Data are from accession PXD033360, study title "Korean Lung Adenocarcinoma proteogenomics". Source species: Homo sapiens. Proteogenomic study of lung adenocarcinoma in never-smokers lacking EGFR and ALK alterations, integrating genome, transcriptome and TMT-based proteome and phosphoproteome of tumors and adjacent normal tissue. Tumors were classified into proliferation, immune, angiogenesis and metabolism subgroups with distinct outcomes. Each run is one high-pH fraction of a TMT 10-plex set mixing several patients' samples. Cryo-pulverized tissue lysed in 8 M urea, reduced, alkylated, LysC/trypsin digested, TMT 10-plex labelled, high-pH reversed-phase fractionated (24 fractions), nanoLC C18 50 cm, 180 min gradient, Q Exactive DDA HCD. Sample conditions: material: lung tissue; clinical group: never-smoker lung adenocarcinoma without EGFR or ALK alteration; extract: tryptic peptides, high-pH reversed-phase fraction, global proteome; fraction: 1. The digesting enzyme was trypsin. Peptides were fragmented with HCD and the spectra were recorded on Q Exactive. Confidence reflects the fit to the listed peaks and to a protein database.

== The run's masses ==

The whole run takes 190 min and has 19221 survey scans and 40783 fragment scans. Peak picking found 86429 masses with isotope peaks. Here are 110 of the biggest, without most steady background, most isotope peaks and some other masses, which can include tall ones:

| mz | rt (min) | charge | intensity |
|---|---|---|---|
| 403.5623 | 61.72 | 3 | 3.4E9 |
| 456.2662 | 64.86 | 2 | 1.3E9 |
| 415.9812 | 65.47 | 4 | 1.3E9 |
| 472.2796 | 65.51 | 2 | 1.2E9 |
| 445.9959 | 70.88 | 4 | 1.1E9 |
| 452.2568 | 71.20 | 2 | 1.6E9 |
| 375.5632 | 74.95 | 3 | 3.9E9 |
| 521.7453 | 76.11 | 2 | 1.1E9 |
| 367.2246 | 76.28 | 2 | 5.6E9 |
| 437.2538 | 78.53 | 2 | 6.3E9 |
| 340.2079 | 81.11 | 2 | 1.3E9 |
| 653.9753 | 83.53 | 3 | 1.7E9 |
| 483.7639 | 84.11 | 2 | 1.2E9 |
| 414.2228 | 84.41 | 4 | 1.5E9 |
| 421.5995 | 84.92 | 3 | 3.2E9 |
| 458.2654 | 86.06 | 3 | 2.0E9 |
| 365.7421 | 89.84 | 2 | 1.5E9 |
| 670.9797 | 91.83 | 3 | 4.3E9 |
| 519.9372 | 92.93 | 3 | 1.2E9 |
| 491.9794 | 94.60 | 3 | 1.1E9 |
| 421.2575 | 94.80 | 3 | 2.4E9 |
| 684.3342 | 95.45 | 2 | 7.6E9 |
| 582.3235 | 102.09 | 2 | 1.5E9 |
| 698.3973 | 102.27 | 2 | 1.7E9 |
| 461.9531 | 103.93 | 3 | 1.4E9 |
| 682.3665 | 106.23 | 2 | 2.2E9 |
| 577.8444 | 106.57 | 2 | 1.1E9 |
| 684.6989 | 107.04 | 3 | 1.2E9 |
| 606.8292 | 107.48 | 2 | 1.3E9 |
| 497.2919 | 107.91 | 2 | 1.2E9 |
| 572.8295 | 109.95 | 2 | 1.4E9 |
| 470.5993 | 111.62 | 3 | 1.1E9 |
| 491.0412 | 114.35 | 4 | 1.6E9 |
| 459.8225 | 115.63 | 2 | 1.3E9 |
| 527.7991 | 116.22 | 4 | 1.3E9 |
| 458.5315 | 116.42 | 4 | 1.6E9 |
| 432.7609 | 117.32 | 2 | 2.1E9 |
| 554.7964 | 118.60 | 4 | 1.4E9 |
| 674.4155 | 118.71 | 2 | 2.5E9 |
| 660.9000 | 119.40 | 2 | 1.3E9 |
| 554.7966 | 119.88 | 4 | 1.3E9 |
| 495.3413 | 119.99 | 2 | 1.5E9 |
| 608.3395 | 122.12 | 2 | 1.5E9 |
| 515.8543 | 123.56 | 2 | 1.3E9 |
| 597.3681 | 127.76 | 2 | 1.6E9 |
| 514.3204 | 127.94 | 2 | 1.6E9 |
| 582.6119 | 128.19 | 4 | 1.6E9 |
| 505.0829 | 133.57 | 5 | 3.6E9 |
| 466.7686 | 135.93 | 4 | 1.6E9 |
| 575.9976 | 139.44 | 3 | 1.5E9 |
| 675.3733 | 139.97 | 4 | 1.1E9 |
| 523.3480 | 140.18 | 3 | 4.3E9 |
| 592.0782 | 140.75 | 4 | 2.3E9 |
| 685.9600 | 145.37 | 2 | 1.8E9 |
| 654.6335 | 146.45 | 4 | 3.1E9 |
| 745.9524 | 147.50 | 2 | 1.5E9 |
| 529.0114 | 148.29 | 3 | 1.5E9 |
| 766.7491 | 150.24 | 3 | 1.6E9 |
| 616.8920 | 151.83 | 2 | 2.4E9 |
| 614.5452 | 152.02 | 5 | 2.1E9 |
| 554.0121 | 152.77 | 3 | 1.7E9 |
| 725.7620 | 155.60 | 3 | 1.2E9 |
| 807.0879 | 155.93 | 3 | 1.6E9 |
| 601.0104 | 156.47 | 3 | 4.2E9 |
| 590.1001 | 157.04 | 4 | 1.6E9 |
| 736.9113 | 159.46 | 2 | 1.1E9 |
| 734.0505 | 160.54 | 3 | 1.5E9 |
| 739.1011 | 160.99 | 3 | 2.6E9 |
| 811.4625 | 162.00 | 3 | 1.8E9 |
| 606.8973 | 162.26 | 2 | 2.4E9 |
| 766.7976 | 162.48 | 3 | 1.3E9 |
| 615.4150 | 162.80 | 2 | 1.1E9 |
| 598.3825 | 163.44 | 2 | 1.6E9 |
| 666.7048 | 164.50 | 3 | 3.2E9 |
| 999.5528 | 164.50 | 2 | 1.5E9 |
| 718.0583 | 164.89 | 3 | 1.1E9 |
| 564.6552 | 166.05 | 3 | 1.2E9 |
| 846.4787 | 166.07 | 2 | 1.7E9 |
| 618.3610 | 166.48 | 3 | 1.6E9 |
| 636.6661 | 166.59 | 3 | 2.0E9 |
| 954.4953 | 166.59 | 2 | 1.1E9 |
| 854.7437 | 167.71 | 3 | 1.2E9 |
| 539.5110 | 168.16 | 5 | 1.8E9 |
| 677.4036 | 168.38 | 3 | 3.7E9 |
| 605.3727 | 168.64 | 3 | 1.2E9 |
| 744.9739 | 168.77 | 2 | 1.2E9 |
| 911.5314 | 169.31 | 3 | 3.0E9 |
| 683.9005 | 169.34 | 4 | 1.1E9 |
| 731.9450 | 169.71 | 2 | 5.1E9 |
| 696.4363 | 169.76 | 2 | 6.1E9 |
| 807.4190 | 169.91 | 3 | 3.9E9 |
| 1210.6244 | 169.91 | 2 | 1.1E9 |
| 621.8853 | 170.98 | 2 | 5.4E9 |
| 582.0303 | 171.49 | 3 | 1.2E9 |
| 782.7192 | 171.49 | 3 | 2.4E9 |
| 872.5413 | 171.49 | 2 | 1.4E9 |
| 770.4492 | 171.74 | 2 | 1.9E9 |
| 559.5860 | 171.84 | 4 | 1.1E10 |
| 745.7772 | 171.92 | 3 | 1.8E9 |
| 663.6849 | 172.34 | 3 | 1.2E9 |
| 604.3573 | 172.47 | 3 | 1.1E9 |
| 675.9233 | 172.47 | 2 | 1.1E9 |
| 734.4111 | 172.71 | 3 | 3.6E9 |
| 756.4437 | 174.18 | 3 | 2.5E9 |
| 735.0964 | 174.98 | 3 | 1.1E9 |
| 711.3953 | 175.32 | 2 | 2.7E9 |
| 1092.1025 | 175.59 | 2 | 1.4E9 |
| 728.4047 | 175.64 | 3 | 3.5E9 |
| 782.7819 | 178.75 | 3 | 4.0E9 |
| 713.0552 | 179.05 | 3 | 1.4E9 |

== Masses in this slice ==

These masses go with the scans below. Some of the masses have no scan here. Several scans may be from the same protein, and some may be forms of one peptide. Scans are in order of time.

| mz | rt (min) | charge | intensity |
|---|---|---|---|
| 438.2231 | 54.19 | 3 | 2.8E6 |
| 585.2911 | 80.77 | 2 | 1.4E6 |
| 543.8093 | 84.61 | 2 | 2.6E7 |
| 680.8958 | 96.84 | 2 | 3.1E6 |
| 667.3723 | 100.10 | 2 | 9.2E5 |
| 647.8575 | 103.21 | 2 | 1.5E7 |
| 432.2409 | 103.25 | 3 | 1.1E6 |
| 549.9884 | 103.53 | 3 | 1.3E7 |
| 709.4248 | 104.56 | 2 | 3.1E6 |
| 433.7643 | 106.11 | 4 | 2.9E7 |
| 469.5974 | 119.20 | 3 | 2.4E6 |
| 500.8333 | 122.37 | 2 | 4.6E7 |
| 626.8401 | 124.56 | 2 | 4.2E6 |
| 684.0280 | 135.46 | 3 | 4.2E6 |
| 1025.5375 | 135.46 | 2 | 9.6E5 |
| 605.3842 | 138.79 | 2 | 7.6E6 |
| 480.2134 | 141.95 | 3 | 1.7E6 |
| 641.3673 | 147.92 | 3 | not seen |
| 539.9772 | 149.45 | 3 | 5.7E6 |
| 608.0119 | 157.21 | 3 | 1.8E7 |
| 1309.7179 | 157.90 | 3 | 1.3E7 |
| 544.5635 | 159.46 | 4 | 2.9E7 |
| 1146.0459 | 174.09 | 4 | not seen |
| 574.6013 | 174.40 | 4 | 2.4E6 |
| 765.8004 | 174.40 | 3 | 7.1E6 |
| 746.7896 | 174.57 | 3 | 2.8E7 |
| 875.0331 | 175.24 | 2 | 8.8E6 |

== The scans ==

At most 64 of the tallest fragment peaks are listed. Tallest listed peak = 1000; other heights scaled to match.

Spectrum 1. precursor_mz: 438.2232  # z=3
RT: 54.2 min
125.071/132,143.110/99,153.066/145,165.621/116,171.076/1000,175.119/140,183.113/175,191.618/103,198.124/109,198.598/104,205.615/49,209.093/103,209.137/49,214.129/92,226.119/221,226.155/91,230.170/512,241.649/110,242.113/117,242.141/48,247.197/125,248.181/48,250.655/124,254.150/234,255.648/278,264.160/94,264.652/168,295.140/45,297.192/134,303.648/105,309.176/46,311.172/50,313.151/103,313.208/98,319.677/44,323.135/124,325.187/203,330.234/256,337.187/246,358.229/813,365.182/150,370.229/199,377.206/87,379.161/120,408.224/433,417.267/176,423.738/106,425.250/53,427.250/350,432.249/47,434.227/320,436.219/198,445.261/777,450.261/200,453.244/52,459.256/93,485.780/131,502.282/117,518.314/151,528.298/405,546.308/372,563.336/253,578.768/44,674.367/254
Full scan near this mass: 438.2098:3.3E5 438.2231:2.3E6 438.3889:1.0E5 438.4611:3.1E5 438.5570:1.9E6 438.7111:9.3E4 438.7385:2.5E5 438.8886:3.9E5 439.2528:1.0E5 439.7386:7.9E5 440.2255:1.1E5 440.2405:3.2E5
Peptide matches: no confident match

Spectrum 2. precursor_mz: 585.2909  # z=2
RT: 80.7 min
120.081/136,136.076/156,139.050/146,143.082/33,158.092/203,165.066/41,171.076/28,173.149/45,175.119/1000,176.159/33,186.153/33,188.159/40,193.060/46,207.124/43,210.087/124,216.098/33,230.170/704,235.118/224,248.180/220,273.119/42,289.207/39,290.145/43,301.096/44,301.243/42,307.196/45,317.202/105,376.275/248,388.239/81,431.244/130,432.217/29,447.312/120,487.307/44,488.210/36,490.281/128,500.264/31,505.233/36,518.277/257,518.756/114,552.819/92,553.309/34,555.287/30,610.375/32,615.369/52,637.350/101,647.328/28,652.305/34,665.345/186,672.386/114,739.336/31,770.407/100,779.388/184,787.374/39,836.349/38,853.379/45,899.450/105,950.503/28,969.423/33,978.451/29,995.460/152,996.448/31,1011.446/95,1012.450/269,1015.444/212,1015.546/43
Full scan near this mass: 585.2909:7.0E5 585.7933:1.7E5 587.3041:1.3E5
Peptide matches:
1) (tmt)-SNSFNTDR (99%)
What each peak is:
* 175.119 = y1+
* 290.145 = y2+
* 505.233 = y4+
* 652.305 = y5+
* 739.336 = y6+
* 853.379 = y7+
* 317.202 = b1+
* 431.244 = b2+
* 518.277 = b3+
* 665.345 = b4+
* 779.388 = b5+
* 995.460 = b7+
* 158.092 = y1-NH3+
* 273.119 = y2-NH3+
* 488.210 = y4-NH3+
* 836.349 = y7-NH3+
* 500.264 = b3-H2O+
* 647.328 = b4-H2O+
* 289.207 = a1+
* 490.281 = a3+
* 637.350 = a4+
* 216.098 = internal NT
* 120.081 = Imm-F
* 230.170 = whole tag

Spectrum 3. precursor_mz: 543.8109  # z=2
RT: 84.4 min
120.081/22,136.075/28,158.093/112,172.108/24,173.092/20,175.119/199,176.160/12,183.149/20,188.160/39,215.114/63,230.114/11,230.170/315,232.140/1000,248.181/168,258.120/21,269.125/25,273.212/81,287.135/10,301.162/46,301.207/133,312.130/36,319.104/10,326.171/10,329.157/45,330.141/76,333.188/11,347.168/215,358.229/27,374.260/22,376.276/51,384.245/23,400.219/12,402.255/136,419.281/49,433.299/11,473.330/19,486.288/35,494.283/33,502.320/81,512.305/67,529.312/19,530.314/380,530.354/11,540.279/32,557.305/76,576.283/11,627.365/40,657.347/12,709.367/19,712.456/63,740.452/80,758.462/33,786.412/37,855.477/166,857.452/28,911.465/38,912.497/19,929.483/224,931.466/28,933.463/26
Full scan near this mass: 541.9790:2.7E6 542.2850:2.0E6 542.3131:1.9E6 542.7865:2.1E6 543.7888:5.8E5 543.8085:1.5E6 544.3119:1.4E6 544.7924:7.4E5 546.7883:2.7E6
Peptide matches:
1) (tmt)-ATQPLN(deam)GR (99%)
What each peak is:
* 175.119 = y1+
* 232.140 = y2+
* 347.168 = y3+
* 557.305 = y5+
* 786.412 = y7+
* 301.207 = b1+
* 402.255 = b2+
* 530.314 = b3+
* 627.365 = b4+
* 740.452 = b5+
* 855.477 = b6+
* 912.497 = b7+
* 158.093 = y1-NH3+
* 215.114 = y2-NH3+
* 329.157 = y3-H2O+
* 330.141 = y3-NH3+
* 540.279 = y5-NH3+
* 384.245 = b2-H2O+
* 512.305 = b3-H2O+
* 273.212 = a1+
* 374.260 = a2+
* 502.320 = a3+
* 712.456 = a5+
* 230.114 = internal TQ
* 326.171 = internal PLN(deam)
* 230.170 = whole tag

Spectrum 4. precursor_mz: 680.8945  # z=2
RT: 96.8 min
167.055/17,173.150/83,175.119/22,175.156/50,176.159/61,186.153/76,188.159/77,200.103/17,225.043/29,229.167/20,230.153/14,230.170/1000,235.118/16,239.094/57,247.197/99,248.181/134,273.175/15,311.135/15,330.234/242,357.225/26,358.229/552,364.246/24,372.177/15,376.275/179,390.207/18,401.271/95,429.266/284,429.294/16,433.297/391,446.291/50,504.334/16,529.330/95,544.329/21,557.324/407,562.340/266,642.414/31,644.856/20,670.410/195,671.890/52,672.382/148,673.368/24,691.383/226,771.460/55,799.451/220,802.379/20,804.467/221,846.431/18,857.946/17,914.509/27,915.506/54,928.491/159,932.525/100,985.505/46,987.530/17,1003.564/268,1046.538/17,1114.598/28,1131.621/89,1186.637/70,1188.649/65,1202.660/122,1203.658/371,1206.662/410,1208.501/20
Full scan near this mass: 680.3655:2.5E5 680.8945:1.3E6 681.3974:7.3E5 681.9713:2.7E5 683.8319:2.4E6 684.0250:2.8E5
Peptide matches:
1) (tmt)-QAQLEEGK(tmt) (99%)
What each peak is:
* 376.275 = y1+
* 433.297 = y2+
* 562.340 = y3+
* 691.383 = y4+
* 804.467 = y5+
* 932.525 = y6+
* 1003.564 = y7+
* 358.229 = b1+
* 429.266 = b2+
* 557.324 = b3+
* 670.410 = b4+
* 799.451 = b5+
* 928.491 = b6+
* 544.329 = y3-H2O+
* 673.368 = y4-H2O+
* 914.509 = y6-H2O+
* 915.506 = y6-NH3+
* 330.234 = a1+
* 401.271 = a2+
* 529.330 = a3+
* 642.414 = a4+
* 771.460 = a5+
* 671.890 = p-H2O++
* 672.382 = p-NH3++
* 200.103 = internal AQ
* 372.177 = internal LEE
* 230.170 = whole tag

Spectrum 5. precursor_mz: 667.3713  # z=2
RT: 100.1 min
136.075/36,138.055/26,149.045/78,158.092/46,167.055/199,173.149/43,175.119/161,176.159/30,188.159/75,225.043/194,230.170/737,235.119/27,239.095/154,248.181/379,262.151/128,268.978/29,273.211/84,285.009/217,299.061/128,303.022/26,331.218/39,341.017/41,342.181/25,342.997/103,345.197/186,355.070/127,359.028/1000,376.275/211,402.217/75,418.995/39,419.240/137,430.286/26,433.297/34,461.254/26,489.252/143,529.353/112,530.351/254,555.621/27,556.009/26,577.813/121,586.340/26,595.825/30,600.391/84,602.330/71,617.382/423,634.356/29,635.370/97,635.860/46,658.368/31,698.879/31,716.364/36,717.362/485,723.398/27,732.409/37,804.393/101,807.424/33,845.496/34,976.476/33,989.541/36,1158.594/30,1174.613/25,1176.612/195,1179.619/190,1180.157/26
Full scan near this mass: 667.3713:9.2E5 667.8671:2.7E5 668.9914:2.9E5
Peptide matches:
1) (tmt)-N(deam)GSLDSPGK(tmt) (99%)
What each peak is:
* 376.275 = y1+
* 433.297 = y2+
* 530.351 = y3+
* 617.382 = y4+
* 732.409 = y5+
* 845.496 = y6+
* 989.541 = y8+
* 345.197 = b1+
* 402.217 = b2+
* 489.252 = b3+
* 602.330 = b4+
* 717.362 = b5+
* 804.393 = b6+
* 461.254 = a3+
* 658.368 = p-H2O++
* 230.170 = whole tag

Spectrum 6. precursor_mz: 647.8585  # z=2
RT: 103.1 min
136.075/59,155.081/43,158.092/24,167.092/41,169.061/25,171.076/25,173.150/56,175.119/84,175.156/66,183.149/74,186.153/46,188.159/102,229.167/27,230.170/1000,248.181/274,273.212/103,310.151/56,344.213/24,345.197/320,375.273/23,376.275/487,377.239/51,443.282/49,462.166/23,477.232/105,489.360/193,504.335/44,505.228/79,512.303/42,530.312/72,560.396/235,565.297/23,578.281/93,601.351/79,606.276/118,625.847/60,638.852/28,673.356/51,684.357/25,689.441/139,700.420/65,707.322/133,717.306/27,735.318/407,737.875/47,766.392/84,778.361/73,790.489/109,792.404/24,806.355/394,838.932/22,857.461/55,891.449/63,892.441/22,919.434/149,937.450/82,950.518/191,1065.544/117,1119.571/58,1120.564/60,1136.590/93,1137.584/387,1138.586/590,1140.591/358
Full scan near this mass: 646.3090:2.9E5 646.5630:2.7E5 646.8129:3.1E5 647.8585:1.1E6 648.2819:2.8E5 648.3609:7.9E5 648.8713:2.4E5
Peptide matches:
1) (tmt)-DC(cam)TEALK(tmt) (99%)
What each peak is:
* 376.275 = y1+
* 489.360 = y2+
* 560.396 = y3+
* 689.441 = y4+
* 790.489 = y5+
* 950.518 = y6+
* 345.197 = b1+
* 505.228 = b2+
* 606.276 = b3+
* 735.318 = b4+
* 806.355 = b5+
* 919.434 = b6+
* 717.306 = b4-H2O+
* 477.232 = a2+
* 578.281 = a3+
* 707.322 = a4+
* 778.361 = a5+
* 891.449 = a6+
* 638.852 = p-H2O++
* 462.166 = internal C(cam)TEA
* 230.170 = whole tag

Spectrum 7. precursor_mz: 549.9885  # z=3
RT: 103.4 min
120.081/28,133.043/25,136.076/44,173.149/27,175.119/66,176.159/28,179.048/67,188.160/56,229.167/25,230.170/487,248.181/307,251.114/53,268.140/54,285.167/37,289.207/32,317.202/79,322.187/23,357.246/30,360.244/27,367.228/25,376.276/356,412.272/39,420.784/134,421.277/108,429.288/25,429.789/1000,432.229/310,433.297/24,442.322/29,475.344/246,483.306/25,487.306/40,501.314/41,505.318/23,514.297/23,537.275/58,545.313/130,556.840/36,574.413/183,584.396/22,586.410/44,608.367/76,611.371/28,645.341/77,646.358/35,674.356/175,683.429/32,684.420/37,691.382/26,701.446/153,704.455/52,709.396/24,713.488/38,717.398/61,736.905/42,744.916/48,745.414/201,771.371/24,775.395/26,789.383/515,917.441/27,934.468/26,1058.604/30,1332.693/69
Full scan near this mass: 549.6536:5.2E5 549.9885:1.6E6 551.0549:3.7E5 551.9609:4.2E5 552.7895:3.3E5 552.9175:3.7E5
Peptide matches:
1) (tmt)-SDLEDQRVVK(tmt) at M+1 (99%)
What each peak is:
* 376.276 = y1+
* 475.344 = y2+
* 574.413 = y3+
* 429.789 = y5++
* 487.306 = y6++
* 608.367 = y8++
* 317.202 = b1+
* 432.229 = b2+
* 545.313 = b3+
* 674.356 = b4+
* 789.383 = b5+
* 917.441 = b6+
* 537.275 = b7++
* 713.488 = y4-NH3+
* 357.246 = y4-NH3++
* 421.277 = y5-NH3++
* 771.371 = b5-H2O+
* 289.207 = a1+
* 646.358 = a4+
* 285.167 = internal QR
* 483.306 = internal QRVV
* 230.170 = whole tag

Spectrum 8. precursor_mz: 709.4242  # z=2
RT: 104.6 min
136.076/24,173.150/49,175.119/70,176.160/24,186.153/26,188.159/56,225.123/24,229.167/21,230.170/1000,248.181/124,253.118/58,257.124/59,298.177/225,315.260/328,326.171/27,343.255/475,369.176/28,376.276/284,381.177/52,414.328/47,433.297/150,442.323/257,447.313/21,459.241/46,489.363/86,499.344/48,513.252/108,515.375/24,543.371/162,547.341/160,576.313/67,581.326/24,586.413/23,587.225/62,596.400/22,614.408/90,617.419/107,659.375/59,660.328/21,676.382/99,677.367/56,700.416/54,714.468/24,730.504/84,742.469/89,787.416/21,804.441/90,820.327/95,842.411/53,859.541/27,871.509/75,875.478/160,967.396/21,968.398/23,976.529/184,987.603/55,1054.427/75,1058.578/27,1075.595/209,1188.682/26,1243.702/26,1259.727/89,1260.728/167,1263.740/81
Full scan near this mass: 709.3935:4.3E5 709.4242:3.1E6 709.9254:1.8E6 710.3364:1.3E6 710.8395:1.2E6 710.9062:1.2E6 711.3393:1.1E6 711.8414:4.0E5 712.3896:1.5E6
Peptide matches:
1) (tmt)-IVTAQENGK(tmt) (99%)
What each peak is:
* 376.276 = y1+
* 433.297 = y2+
* 547.341 = y3+
* 676.382 = y4+
* 804.441 = y5+
* 875.478 = y6+
* 976.529 = y7+
* 1075.595 = y8+
* 343.255 = b1+
* 442.323 = b2+
* 543.371 = b3+
* 614.408 = b4+
* 742.469 = b5+
* 871.509 = b6+
* 787.416 = y5-NH3+
* 1058.578 = y8-NH3+
* 596.400 = b4-H2O+
* 315.260 = a1+
* 414.328 = a2+
* 515.375 = a3+
* 586.413 = a4+
* 714.468 = a5+
* 700.416 = p-H2O++
* 230.170 = whole tag

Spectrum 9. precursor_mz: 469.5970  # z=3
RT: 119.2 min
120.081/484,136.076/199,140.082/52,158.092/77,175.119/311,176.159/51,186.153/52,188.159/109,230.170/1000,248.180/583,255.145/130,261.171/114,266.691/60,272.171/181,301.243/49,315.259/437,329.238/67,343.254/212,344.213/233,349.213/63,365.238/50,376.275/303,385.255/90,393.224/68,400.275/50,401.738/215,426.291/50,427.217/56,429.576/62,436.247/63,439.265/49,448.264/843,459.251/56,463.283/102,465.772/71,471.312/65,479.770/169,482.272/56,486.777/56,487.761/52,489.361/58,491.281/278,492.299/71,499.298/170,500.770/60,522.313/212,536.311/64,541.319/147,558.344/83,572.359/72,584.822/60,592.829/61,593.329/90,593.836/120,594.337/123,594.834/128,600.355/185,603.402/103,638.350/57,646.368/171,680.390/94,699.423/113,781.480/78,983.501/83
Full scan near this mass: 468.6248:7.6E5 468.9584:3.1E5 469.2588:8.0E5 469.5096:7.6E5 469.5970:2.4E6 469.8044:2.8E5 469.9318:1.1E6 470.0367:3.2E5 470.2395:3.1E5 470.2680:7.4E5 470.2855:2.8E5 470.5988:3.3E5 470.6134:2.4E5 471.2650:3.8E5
Peptide matches:
1) (tmt)-IM(ox)DRFNLPR (99%)
What each peak is:
* 175.119 = y1+
* 272.171 = y2+
* 385.255 = y3+
* 499.298 = y4+
* 646.368 = y5+
* 401.738 = y6++
* 459.251 = y7++
* 343.254 = b1+
* 158.092 = y1-NH3+
* 255.145 = y2-NH3+
* 482.272 = y4-NH3+
* 393.224 = y6-NH3++
* 426.291 = b2-CH4SO+
* 541.319 = b3-CH4SO+
* 315.259 = a1+
* 448.264 = p-CH4SO+++
* 120.081 = Imm-F
* 230.170 = whole tag

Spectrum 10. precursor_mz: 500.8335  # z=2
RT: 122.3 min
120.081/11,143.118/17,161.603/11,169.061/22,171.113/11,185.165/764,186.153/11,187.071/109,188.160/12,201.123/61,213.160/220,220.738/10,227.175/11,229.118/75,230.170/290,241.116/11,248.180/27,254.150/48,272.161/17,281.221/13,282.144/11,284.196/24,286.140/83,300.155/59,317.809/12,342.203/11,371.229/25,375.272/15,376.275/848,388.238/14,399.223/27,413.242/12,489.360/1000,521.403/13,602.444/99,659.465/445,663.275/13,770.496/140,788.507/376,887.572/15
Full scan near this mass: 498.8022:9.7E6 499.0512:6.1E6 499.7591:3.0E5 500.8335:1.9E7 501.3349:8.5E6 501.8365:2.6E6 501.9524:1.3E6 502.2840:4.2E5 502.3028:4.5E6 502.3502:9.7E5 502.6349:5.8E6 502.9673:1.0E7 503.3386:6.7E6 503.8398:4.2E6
Peptide matches:
1) IVEGILK(tmt) (99%)
What each peak is:
* 376.275 = y1+
* 489.360 = y2+
* 602.444 = y3+
* 659.465 = y4+
* 788.507 = y5+
* 887.572 = y6+
* 213.160 = b2+
* 342.203 = b3+
* 399.223 = b4+
* 770.496 = y5-H2O+
* 185.165 = a2+
* 371.229 = a4+
* 143.118 = internal GI-CO
* 169.061 = internal EG-H2O
* 171.113 = internal GI
* 187.071 = internal EG
* 201.123 = internal VE-CO
* 227.175 = internal IL
* 229.118 = internal VE
* 282.144 = internal EGI-H2O
* 284.196 = internal GIL
* 286.140 = internal VEG
* 300.155 = internal EGI
* 413.242 = internal EGIL
* 230.170 = whole tag

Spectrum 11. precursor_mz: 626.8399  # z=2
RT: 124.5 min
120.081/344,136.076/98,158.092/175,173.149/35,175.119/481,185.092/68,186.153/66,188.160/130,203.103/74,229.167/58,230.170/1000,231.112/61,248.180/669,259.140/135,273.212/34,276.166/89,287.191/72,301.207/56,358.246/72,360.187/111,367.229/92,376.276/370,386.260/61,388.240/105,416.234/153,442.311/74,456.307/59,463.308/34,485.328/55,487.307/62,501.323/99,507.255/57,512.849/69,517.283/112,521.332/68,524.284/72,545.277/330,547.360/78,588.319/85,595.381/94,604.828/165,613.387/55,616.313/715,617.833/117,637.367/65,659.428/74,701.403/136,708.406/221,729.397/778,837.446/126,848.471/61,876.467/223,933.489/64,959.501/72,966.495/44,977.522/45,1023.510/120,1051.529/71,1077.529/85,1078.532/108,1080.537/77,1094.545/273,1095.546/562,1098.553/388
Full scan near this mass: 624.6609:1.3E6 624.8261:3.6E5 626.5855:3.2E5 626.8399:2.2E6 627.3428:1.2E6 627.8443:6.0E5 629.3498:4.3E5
Peptide matches:
1) (tmt)-GEEALFTTR (99%)
What each peak is:
* 175.119 = y1+
* 276.166 = y2+
* 524.284 = y4+
* 637.367 = y5+
* 708.406 = y6+
* 837.446 = y7+
* 966.495 = y8+
* 287.191 = b1+
* 416.234 = b2+
* 545.277 = b3+
* 616.313 = b4+
* 729.397 = b5+
* 876.467 = b6+
* 977.522 = b7+
* 158.092 = y1-NH3+
* 259.140 = y2-NH3+
* 360.187 = y3-NH3+
* 507.255 = y4-NH3+
* 959.501 = b7-H2O+
* 388.240 = a2+
* 517.283 = a3+
* 588.319 = a4+
* 701.403 = a5+
* 848.471 = a6+
* 617.833 = p-H2O++
* 185.092 = internal TT-H2O
* 203.103 = internal TT
* 120.081 = Imm-F
* 230.170 = whole tag

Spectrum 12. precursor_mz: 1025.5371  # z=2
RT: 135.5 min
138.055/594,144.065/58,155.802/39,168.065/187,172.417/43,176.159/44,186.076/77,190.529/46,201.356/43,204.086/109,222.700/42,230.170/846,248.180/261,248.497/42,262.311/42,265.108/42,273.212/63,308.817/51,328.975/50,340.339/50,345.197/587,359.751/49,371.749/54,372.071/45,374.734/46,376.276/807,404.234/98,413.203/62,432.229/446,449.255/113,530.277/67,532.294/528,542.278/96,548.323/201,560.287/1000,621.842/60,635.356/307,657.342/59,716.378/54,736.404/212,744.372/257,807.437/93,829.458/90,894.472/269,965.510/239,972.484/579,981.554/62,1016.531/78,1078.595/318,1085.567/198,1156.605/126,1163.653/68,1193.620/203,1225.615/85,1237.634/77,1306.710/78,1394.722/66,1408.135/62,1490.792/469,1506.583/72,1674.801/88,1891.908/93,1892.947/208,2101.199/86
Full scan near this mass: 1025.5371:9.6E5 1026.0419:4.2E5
Peptide matches:
1) (tmt)-DSQPSLDLASATSGDK(tmt) (99%)
What each peak is:
* 376.276 = y1+
* 548.323 = y3+
* 635.356 = y4+
* 736.404 = y5+
* 807.437 = y6+
* 894.472 = y7+
* 965.510 = y8+
* 1078.595 = y9+
* 1193.620 = y10+
* 1306.710 = y11+
* 1490.792 = y13+
* 345.197 = b1+
* 432.229 = b2+
* 560.287 = b3+
* 657.342 = b4+
* 744.372 = b5+
* 972.484 = b7+
* 1085.567 = b8+
* 1156.605 = b9+
* 1674.801 = b15+
* 542.278 = b3-H2O+
* 1225.615 = b10-H2O+
* 404.234 = a2+
* 532.294 = a3+
* 716.378 = a5+
* 1016.531 = p-H2O++
* 413.203 = internal PSLD
* 230.170 = whole tag

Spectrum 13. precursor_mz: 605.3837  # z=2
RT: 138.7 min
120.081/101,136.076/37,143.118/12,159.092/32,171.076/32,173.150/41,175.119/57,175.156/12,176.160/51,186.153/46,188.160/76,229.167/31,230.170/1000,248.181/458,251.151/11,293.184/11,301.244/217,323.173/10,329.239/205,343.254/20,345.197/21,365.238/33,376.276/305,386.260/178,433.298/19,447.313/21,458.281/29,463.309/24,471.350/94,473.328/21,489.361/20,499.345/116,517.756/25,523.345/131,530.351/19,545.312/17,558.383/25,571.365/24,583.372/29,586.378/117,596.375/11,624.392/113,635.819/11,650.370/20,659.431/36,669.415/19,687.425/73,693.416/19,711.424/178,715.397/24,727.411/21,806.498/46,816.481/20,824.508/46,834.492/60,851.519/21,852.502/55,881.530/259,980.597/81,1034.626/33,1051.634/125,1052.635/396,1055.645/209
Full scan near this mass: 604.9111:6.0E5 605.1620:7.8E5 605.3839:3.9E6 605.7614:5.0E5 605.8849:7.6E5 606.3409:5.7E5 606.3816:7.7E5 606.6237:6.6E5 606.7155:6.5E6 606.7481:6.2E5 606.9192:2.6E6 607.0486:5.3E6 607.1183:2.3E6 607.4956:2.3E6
Peptide matches:
1) (tmt)-VGLSTFK(tmt) (99%)
What each peak is:
* 376.276 = y1+
* 523.345 = y2+
* 624.392 = y3+
* 711.424 = y4+
* 824.508 = y5+
* 881.530 = y6+
* 329.239 = b1+
* 386.260 = b2+
* 499.345 = b3+
* 586.378 = b4+
* 687.425 = b5+
* 834.492 = b6+
* 693.416 = y4-H2O+
* 806.498 = y5-H2O+
* 669.415 = b5-H2O+
* 816.481 = b6-H2O+
* 301.244 = a1+
* 471.350 = a3+
* 558.383 = a4+
* 659.431 = a5+
* 596.375 = p-H2O++
* 120.081 = Imm-F
* 230.170 = whole tag

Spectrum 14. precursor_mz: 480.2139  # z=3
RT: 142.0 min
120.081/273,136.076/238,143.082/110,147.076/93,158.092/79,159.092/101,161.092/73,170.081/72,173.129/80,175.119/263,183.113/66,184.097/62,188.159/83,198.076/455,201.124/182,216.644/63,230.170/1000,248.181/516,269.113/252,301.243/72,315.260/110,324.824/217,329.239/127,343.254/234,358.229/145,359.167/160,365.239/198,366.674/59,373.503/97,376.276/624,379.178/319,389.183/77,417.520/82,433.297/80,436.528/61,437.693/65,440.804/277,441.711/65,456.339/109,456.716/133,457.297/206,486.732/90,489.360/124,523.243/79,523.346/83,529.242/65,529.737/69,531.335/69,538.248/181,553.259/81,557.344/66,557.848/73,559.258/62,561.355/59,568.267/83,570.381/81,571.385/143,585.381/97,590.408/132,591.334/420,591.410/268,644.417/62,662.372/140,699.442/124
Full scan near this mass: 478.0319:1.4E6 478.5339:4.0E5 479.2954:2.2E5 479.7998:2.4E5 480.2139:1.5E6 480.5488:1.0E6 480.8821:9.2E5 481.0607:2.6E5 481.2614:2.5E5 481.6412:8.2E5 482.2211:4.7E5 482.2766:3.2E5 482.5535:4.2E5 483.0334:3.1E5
Peptide matches: not identified

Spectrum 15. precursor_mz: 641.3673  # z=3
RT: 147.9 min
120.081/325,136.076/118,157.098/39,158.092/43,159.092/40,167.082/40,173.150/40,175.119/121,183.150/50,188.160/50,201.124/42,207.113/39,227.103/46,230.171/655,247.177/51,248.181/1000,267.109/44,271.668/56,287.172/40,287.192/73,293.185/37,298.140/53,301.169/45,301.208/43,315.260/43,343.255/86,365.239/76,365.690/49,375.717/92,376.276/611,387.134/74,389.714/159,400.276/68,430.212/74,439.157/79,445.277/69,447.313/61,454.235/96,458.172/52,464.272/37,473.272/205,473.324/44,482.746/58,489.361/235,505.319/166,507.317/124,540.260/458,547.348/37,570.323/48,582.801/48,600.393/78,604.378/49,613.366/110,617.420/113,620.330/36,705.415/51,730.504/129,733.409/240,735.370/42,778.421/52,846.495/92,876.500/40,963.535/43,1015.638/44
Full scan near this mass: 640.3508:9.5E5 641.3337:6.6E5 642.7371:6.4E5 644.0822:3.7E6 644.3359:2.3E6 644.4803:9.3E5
Peptide matches:
1) (tmt)-GWPAHEGDILQIK(tmt) (99%)
What each peak is:
* 376.276 = y1+
* 489.361 = y2+
* 617.420 = y3+
* 730.504 = y4+
* 1015.638 = y7+
* 287.192 = b1+
* 473.272 = b2+
* 570.323 = b3+
* 778.421 = b5+
* 389.714 = b5++
* 454.235 = b6++
* 482.746 = b7++
* 540.260 = b8++
* 600.393 = y3-NH3+
* 445.277 = a2+
* 439.157 = internal HEGD
* 159.092 = Imm-W
* 230.171 = whole tag

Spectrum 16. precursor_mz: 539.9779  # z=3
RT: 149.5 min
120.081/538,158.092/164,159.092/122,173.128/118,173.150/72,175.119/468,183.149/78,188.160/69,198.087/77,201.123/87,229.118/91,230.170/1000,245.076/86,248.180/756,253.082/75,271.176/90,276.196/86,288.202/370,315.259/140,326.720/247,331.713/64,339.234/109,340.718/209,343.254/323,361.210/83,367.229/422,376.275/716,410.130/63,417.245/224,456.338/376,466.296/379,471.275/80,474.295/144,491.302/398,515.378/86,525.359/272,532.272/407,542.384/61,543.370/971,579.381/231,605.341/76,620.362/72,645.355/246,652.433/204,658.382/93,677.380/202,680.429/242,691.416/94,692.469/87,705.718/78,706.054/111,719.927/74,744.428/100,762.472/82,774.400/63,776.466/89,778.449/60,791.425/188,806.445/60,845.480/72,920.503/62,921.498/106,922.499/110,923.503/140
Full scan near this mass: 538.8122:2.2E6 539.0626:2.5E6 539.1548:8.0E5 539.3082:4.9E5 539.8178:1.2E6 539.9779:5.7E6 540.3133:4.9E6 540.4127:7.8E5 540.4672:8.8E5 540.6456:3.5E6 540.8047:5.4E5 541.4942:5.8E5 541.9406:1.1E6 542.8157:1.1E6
Peptide matches:
1) (tmt)-LLSHFNWDK(tmt) (99%)
What each peak is:
* 376.275 = y1+
* 491.302 = y2+
* 677.380 = y3+
* 791.425 = y4+
* 343.254 = b1+
* 456.338 = b2+
* 543.370 = b3+
* 680.429 = b4+
* 340.718 = b4++
* 471.275 = b6++
* 774.400 = y4-NH3+
* 525.359 = b3-H2O+
* 331.713 = b4-H2O++
* 315.259 = a1+
* 515.378 = a3+
* 652.433 = a4+
* 120.081 = Imm-F
* 159.092 = Imm-W
* 230.170 = whole tag

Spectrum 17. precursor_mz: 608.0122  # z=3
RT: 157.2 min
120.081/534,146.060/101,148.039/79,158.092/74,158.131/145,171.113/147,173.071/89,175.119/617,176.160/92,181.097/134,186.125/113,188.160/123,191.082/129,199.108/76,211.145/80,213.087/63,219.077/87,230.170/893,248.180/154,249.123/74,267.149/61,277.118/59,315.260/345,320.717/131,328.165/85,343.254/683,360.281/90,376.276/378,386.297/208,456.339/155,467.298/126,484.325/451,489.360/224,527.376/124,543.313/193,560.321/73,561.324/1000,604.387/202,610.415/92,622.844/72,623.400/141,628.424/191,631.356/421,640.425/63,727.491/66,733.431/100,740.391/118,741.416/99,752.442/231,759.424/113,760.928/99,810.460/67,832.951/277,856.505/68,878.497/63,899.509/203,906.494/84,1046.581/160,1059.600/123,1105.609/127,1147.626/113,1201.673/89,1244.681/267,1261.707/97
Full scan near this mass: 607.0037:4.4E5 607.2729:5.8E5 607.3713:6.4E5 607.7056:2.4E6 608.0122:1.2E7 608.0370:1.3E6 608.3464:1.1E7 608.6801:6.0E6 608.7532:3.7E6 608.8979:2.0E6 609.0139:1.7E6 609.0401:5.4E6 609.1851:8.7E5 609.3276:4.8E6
Peptide matches:
1) (tmt)-LW(diox)PTFFERPLVR (90%)
What each peak is:
* 175.119 = y1+
* 484.325 = y4+
* 640.425 = y5+
* 320.717 = y5++
* 1261.707 = y10+
* 631.356 = y10++
* 740.391 = y11++
* 343.254 = b1+
* 561.324 = b2+
* 759.424 = b4+
* 906.494 = b5+
* 158.092 = y1-NH3+
* 467.298 = y4-NH3+
* 623.400 = y5-NH3+
* 752.442 = y6-NH3+
* 899.509 = y7-NH3+
* 1046.581 = y8-NH3+
* 1147.626 = y9-NH3+
* 1244.681 = y10-NH3+
* 622.844 = y10-NH3++
* 543.313 = b2-H2O+
* 741.416 = b4-H2O+
* 315.260 = a1+
* 878.497 = a5+
* 171.113 = internal PT-CO
* 181.097 = internal PT-H2O
* 199.108 = internal PT
* 211.145 = internal PL
* 249.123 = internal TF
* 277.118 = internal FE
* 120.081 = Imm-F
* 230.170 = whole tag

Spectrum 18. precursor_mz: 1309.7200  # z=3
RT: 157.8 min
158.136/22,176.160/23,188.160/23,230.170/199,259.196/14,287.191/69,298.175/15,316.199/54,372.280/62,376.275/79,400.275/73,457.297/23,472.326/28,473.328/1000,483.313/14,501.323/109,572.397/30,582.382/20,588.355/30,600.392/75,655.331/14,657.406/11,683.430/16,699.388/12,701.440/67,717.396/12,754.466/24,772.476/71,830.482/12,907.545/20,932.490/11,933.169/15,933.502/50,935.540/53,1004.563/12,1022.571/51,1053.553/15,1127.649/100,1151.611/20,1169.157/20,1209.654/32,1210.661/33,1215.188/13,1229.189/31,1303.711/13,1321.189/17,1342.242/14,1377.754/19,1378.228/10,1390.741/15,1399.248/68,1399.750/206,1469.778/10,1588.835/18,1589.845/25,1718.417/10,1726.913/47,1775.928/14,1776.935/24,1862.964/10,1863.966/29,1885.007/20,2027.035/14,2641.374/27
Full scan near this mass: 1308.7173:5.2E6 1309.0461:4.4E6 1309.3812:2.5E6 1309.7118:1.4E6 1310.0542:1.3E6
Peptide matches:
1) (tmt)-GITVTAYSPLGSPDRPWAK(tmt)PEDPSLLEDPK(tmt) at M+3 (99%)
What each peak is:
* 376.275 = y1+
* 473.328 = y2+
* 588.355 = y3+
* 717.396 = y4+
* 830.482 = y5+
* 1127.649 = y8+
* 287.191 = b1+
* 400.275 = b2+
* 501.323 = b3+
* 600.392 = b4+
* 701.440 = b5+
* 772.476 = b6+
* 935.540 = b7+
* 1022.571 = b8+
* 1588.835 = b14+
* 1399.248 = b22++
* 699.388 = y4-H2O+
* 483.313 = b3-H2O+
* 582.382 = b4-H2O+
* 683.430 = b5-H2O+
* 754.466 = b6-H2O+
* 1004.563 = b8-H2O+
* 1390.741 = b22-NH3++
* 259.196 = a1+
* 372.280 = a2+
* 572.397 = a4+
* 907.545 = a7+
* 298.175 = internal SPL
* 655.331 = internal PSLLED
* 230.170 = whole tag
* 1399.750 = b22++ iso1
* 1589.845 = b14+ iso1

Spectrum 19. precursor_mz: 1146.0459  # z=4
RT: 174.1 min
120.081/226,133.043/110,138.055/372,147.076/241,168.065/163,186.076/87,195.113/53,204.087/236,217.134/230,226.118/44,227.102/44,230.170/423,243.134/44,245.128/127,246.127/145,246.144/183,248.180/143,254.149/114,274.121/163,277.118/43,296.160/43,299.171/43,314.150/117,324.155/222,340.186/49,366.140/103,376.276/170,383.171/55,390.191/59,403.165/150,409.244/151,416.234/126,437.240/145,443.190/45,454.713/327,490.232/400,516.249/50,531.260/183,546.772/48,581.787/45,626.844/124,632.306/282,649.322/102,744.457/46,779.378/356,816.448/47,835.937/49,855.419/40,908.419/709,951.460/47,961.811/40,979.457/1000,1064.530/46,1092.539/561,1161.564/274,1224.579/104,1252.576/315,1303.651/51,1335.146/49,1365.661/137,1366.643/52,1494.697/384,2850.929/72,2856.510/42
Peptide matches:
1) (tmt)-ADDTFEALC(cam)IEPFSSPPELPDVM(ox)K(tmt)PQDSGSSANEQAVQ (90%)
What each peak is:
* 147.076 = y1+
* 246.144 = y2+
* 1335.146 = y23++
* 416.234 = b2+
* 531.260 = b3+
* 632.306 = b4+
* 779.378 = b5+
* 908.419 = b6+
* 979.457 = b7+
* 1092.539 = b8+
* 1252.576 = b9+
* 1365.661 = b10+
* 1494.697 = b11+
* 299.171 = y3-H2O+
* 951.460 = a7+
* 1224.579 = a9+
* 195.113 = internal PP
* 217.134 = internal PF-CO
* 226.118 = internal PQ
* 227.102 = internal EP
* 243.134 = internal IE
* 245.128 = internal PF
* 246.127 = internal LC(cam)-CO
* 274.121 = internal LC(cam)
* 277.118 = internal FE
* 324.155 = internal PPE
* 340.186 = internal IEP
* 403.165 = internal C(cam)IE
* 437.240 = internal PPEL
* 443.190 = internal ANEQ
* 516.249 = internal LC(cam)IE
* 649.322 = internal PPELPD
* 816.448 = internal PDVM(ox)K(tmt)
* 120.081 = Imm-F
* 133.043 = Imm-C(cam)
* 230.170 = whole tag

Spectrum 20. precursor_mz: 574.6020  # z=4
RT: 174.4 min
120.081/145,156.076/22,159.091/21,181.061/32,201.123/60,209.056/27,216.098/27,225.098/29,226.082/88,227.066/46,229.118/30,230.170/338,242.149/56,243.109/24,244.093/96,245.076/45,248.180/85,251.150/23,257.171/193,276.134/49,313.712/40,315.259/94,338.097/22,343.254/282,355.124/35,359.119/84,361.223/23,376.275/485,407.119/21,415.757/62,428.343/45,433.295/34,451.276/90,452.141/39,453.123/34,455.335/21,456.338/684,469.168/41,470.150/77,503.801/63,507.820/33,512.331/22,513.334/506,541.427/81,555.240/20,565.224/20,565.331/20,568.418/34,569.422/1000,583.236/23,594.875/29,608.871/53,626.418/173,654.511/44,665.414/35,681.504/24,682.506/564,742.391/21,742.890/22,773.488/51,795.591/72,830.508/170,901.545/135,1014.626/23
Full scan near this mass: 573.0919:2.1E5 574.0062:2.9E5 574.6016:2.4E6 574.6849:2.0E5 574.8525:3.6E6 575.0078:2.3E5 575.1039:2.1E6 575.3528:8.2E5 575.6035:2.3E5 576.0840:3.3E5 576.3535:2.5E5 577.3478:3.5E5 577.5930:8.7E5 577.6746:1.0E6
Peptide matches:
1) (tmt)-LLIIIQNEDIAGFIHK(tmt) (99%)
What each peak is:
* 376.275 = y1+
* 513.334 = y2+
* 257.171 = y2++
* 626.418 = y3+
* 313.712 = y3++
* 773.488 = y4+
* 830.508 = y5+
* 415.757 = y5++
* 901.545 = y6+
* 451.276 = y6++
* 1014.626 = y7+
* 507.820 = y7++
* 565.331 = y8++
* 343.254 = b1+
* 456.338 = b2+
* 569.422 = b3+
* 682.506 = b4+
* 795.591 = b5+
* 742.391 = y11-NH3++
* 315.259 = a1+
* 428.343 = a2+
* 541.427 = a3+
* 654.511 = a4+
* 201.123 = internal DI-CO
* 216.098 = internal NE-CO
* 226.082 = internal NE-H2O
* 227.066 = internal ED-H2O
* 229.118 = internal DI
* 242.149 = internal IQ
* 243.109 = internal QN
* 244.093 = internal NE
* 245.076 = internal ED
* 251.150 = internal IH
* 276.134 = internal AGF
* 359.119 = internal NED
* 120.081 = Imm-F
* 230.170 = whole tag
* 742.890 = y11-NH3++ iso1

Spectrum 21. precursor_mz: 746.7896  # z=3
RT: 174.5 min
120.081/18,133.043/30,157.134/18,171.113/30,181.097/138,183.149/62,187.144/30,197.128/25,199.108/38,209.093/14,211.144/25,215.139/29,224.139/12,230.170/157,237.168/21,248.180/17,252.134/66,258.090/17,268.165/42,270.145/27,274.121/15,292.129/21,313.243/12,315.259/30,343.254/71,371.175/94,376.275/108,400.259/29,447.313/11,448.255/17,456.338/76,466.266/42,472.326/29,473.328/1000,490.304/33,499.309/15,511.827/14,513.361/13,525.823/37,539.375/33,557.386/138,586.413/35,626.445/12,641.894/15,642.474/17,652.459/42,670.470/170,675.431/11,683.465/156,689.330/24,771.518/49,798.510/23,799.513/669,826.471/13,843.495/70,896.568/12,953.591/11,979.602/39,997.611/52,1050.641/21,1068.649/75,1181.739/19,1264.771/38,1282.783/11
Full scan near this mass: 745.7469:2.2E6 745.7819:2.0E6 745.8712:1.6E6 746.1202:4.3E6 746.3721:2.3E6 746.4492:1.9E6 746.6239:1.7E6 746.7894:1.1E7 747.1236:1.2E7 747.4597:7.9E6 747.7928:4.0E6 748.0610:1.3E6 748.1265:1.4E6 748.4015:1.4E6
Peptide matches:
1) (tmt)-ILTLEPTALTIC(cam)PIPK(tmt) (99%)
What each peak is:
* 376.275 = y1+
* 473.328 = y2+
* 237.168 = y2++
* 586.413 = y3+
* 683.465 = y4+
* 843.495 = y5+
* 343.254 = b1+
* 456.338 = b2+
* 557.386 = b3+
* 670.470 = b4+
* 799.513 = b5+
* 896.568 = b6+
* 997.611 = b7+
* 1068.649 = b8+
* 1181.739 = b9+
* 1282.783 = b10+
* 826.471 = y5-NH3+
* 539.375 = b3-H2O+
* 652.459 = b4-H2O+
* 979.602 = b7-H2O+
* 1050.641 = b8-H2O+
* 1264.771 = b10-H2O+
* 315.259 = a1+
* 642.474 = a4+
* 771.518 = a5+
* 171.113 = internal PT-CO
* 181.097 = internal PT-H2O
* 183.149 = internal PI-CO
* 187.144 = internal LT-CO
* 197.128 = internal LT-H2O
* 199.108 = internal PT
* 211.144 = internal PI
* 215.139 = internal LT
* 252.134 = internal PTA-H2O
* 258.090 = internal C(cam)P
* 270.145 = internal PTA
* 274.121 = internal IC(cam)
* 371.175 = internal IC(cam)P
* 133.043 = Imm-C(cam)
* 230.170 = whole tag

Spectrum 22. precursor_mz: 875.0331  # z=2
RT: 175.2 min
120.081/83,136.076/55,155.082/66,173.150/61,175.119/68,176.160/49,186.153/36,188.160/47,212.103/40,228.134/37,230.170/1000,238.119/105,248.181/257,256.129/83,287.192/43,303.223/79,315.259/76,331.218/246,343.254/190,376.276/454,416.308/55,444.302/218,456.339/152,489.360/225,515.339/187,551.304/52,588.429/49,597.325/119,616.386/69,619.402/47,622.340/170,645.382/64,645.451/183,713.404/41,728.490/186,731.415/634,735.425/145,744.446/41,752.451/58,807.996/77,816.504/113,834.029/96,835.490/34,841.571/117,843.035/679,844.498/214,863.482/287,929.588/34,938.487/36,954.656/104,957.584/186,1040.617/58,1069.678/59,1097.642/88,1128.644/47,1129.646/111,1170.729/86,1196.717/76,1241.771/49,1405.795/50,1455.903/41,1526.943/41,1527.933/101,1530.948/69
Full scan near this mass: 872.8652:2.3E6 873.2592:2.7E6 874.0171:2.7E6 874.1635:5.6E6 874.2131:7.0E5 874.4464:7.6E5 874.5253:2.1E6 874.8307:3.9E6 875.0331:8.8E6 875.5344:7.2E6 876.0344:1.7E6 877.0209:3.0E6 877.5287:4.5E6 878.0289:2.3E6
Peptide matches:
1) (tmt)-TLATDILM(ox)GVLK(tmt) (99%)
What each peak is:
* 376.276 = y1+
* 489.360 = y2+
* 588.429 = y3+
* 645.451 = y4+
* 331.218 = b1+
* 444.302 = b2+
* 515.339 = b3+
* 616.386 = b4+
* 731.415 = b5+
* 844.498 = b6+
* 957.584 = b7+
* 728.490 = y5-CH4SO+
* 841.571 = y6-CH4SO+
* 954.656 = y7-CH4SO+
* 1069.678 = y8-CH4SO+
* 1170.729 = y9-CH4SO+
* 1241.771 = y10-CH4SO+
* 713.404 = b5-H2O+
* 1040.617 = b8-CH4SO+
* 1097.642 = b9-CH4SO+
* 1196.717 = b10-CH4SO+
* 303.223 = a1+
* 416.308 = a2+
* 816.504 = a6+
* 929.588 = a7+
* 843.035 = p-CH4SO++
* 230.170 = whole tag

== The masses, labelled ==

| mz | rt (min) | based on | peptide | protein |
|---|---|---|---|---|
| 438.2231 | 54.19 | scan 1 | not assigned | - |
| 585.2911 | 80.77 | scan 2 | (tmt)-SNSFNTDR | TASOR |
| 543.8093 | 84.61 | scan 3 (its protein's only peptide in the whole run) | (tmt)-ATQPLN(deam)GR | CA9 (rests on one peptide) |
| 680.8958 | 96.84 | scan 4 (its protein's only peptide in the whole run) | (tmt)-QAQLEEGK(tmt) | ISY1 (rests on one peptide) |
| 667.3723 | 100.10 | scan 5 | (tmt)-N(deam)GSLDSPGK(tmt) | NUDC |
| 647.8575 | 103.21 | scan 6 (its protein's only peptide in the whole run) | (tmt)-DC(cam)TEALK(tmt) | TOMM34 (rests on one peptide) |
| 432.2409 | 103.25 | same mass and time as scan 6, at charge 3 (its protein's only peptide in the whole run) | (tmt)-DC(cam)TEALK(tmt) | TOMM34 (rests on one peptide) |
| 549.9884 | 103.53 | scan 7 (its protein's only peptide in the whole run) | (tmt)-SDLEDQRVVK(tmt) at M+1 | RAB27A (rests on one peptide) |
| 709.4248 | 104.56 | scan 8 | (tmt)-IVTAQENGK(tmt) | WDR44 |
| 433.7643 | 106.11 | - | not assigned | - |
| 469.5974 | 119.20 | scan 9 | (tmt)-IM(ox)DRFNLPR | DHX15 |
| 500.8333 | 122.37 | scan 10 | IVEGILK(tmt) | ELOB |
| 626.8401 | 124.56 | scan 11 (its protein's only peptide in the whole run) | (tmt)-GEEALFTTR | SEC62 (rests on one peptide) |
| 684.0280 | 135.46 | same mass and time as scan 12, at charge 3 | (tmt)-DSQPSLDLASATSGDK(tmt) | WDR44 |
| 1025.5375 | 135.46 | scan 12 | (tmt)-DSQPSLDLASATSGDK(tmt) | WDR44 |
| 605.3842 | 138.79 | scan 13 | (tmt)-VGLSTFK(tmt) | WDR44 |
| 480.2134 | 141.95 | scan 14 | not assigned | - |
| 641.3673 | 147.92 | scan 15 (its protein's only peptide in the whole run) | (tmt)-GWPAHEGDILQIK(tmt) | WDR81 (rests on one peptide) |
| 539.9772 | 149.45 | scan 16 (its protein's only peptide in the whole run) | (tmt)-LLSHFNWDK(tmt) | ARIH1 (rests on one peptide) |
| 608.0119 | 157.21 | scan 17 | (tmt)-LW(diox)PTFFERPLVR | AKR1B10 |
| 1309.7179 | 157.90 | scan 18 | (tmt)-GITVTAYSPLGSPDRPWAK(tmt)PEDPSLLEDPK(tmt) at M+3 | AKR1B10 (or a close relative) |
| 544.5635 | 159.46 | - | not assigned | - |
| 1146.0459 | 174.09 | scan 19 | (tmt)-ADDTFEALC(cam)IEPFSSPPELPDVM(ox)K(tmt)PQDSGSSANEQAVQ | ELOB |
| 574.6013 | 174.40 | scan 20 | (tmt)-LLIIIQNEDIAGFIHK(tmt) | TASOR |
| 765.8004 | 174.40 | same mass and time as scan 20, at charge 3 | (tmt)-LLIIIQNEDIAGFIHK(tmt) | TASOR |
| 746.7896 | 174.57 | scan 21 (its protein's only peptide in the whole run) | (tmt)-ILTLEPTALTIC(cam)PIPK(tmt) | BTN3A3 (rests on one peptide) |
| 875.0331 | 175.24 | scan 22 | (tmt)-TLATDILM(ox)GVLK(tmt) | DHX15 |

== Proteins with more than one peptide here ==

- Scans 2 and 20: 2 peptides of Protein TASOR (TASOR, Q9UK61). These scans cover residues 342-349 and 1275-1290 of its 1670 residues.
- Scans 8, 12 and 13: 3 peptides of WD repeat-containing protein 44 (WDR44, Q5JSH3). These scans cover residues 31-37 and 299-323 of its 913 residues.
- Scans 9 and 22: 2 peptides of ATP-dependent RNA helicase DHX15 (DHX15, O43143). These scans cover residues 266-277 and 667-675 of its 795 residues.
- Scans 10 and 19: 2 peptides of Elongin-B (ELOB, Q15370). These scans cover residues 30-36 and 81-118 of its 118 residues.
- Scans 17 and 18: 2 peptides of Aldo-keto reductase family 1 member B10 (AKR1B10, O60218). These scans cover residues 79-90 and 204-233 of its 316 residues. 1 of the peptides could also come from a close relative.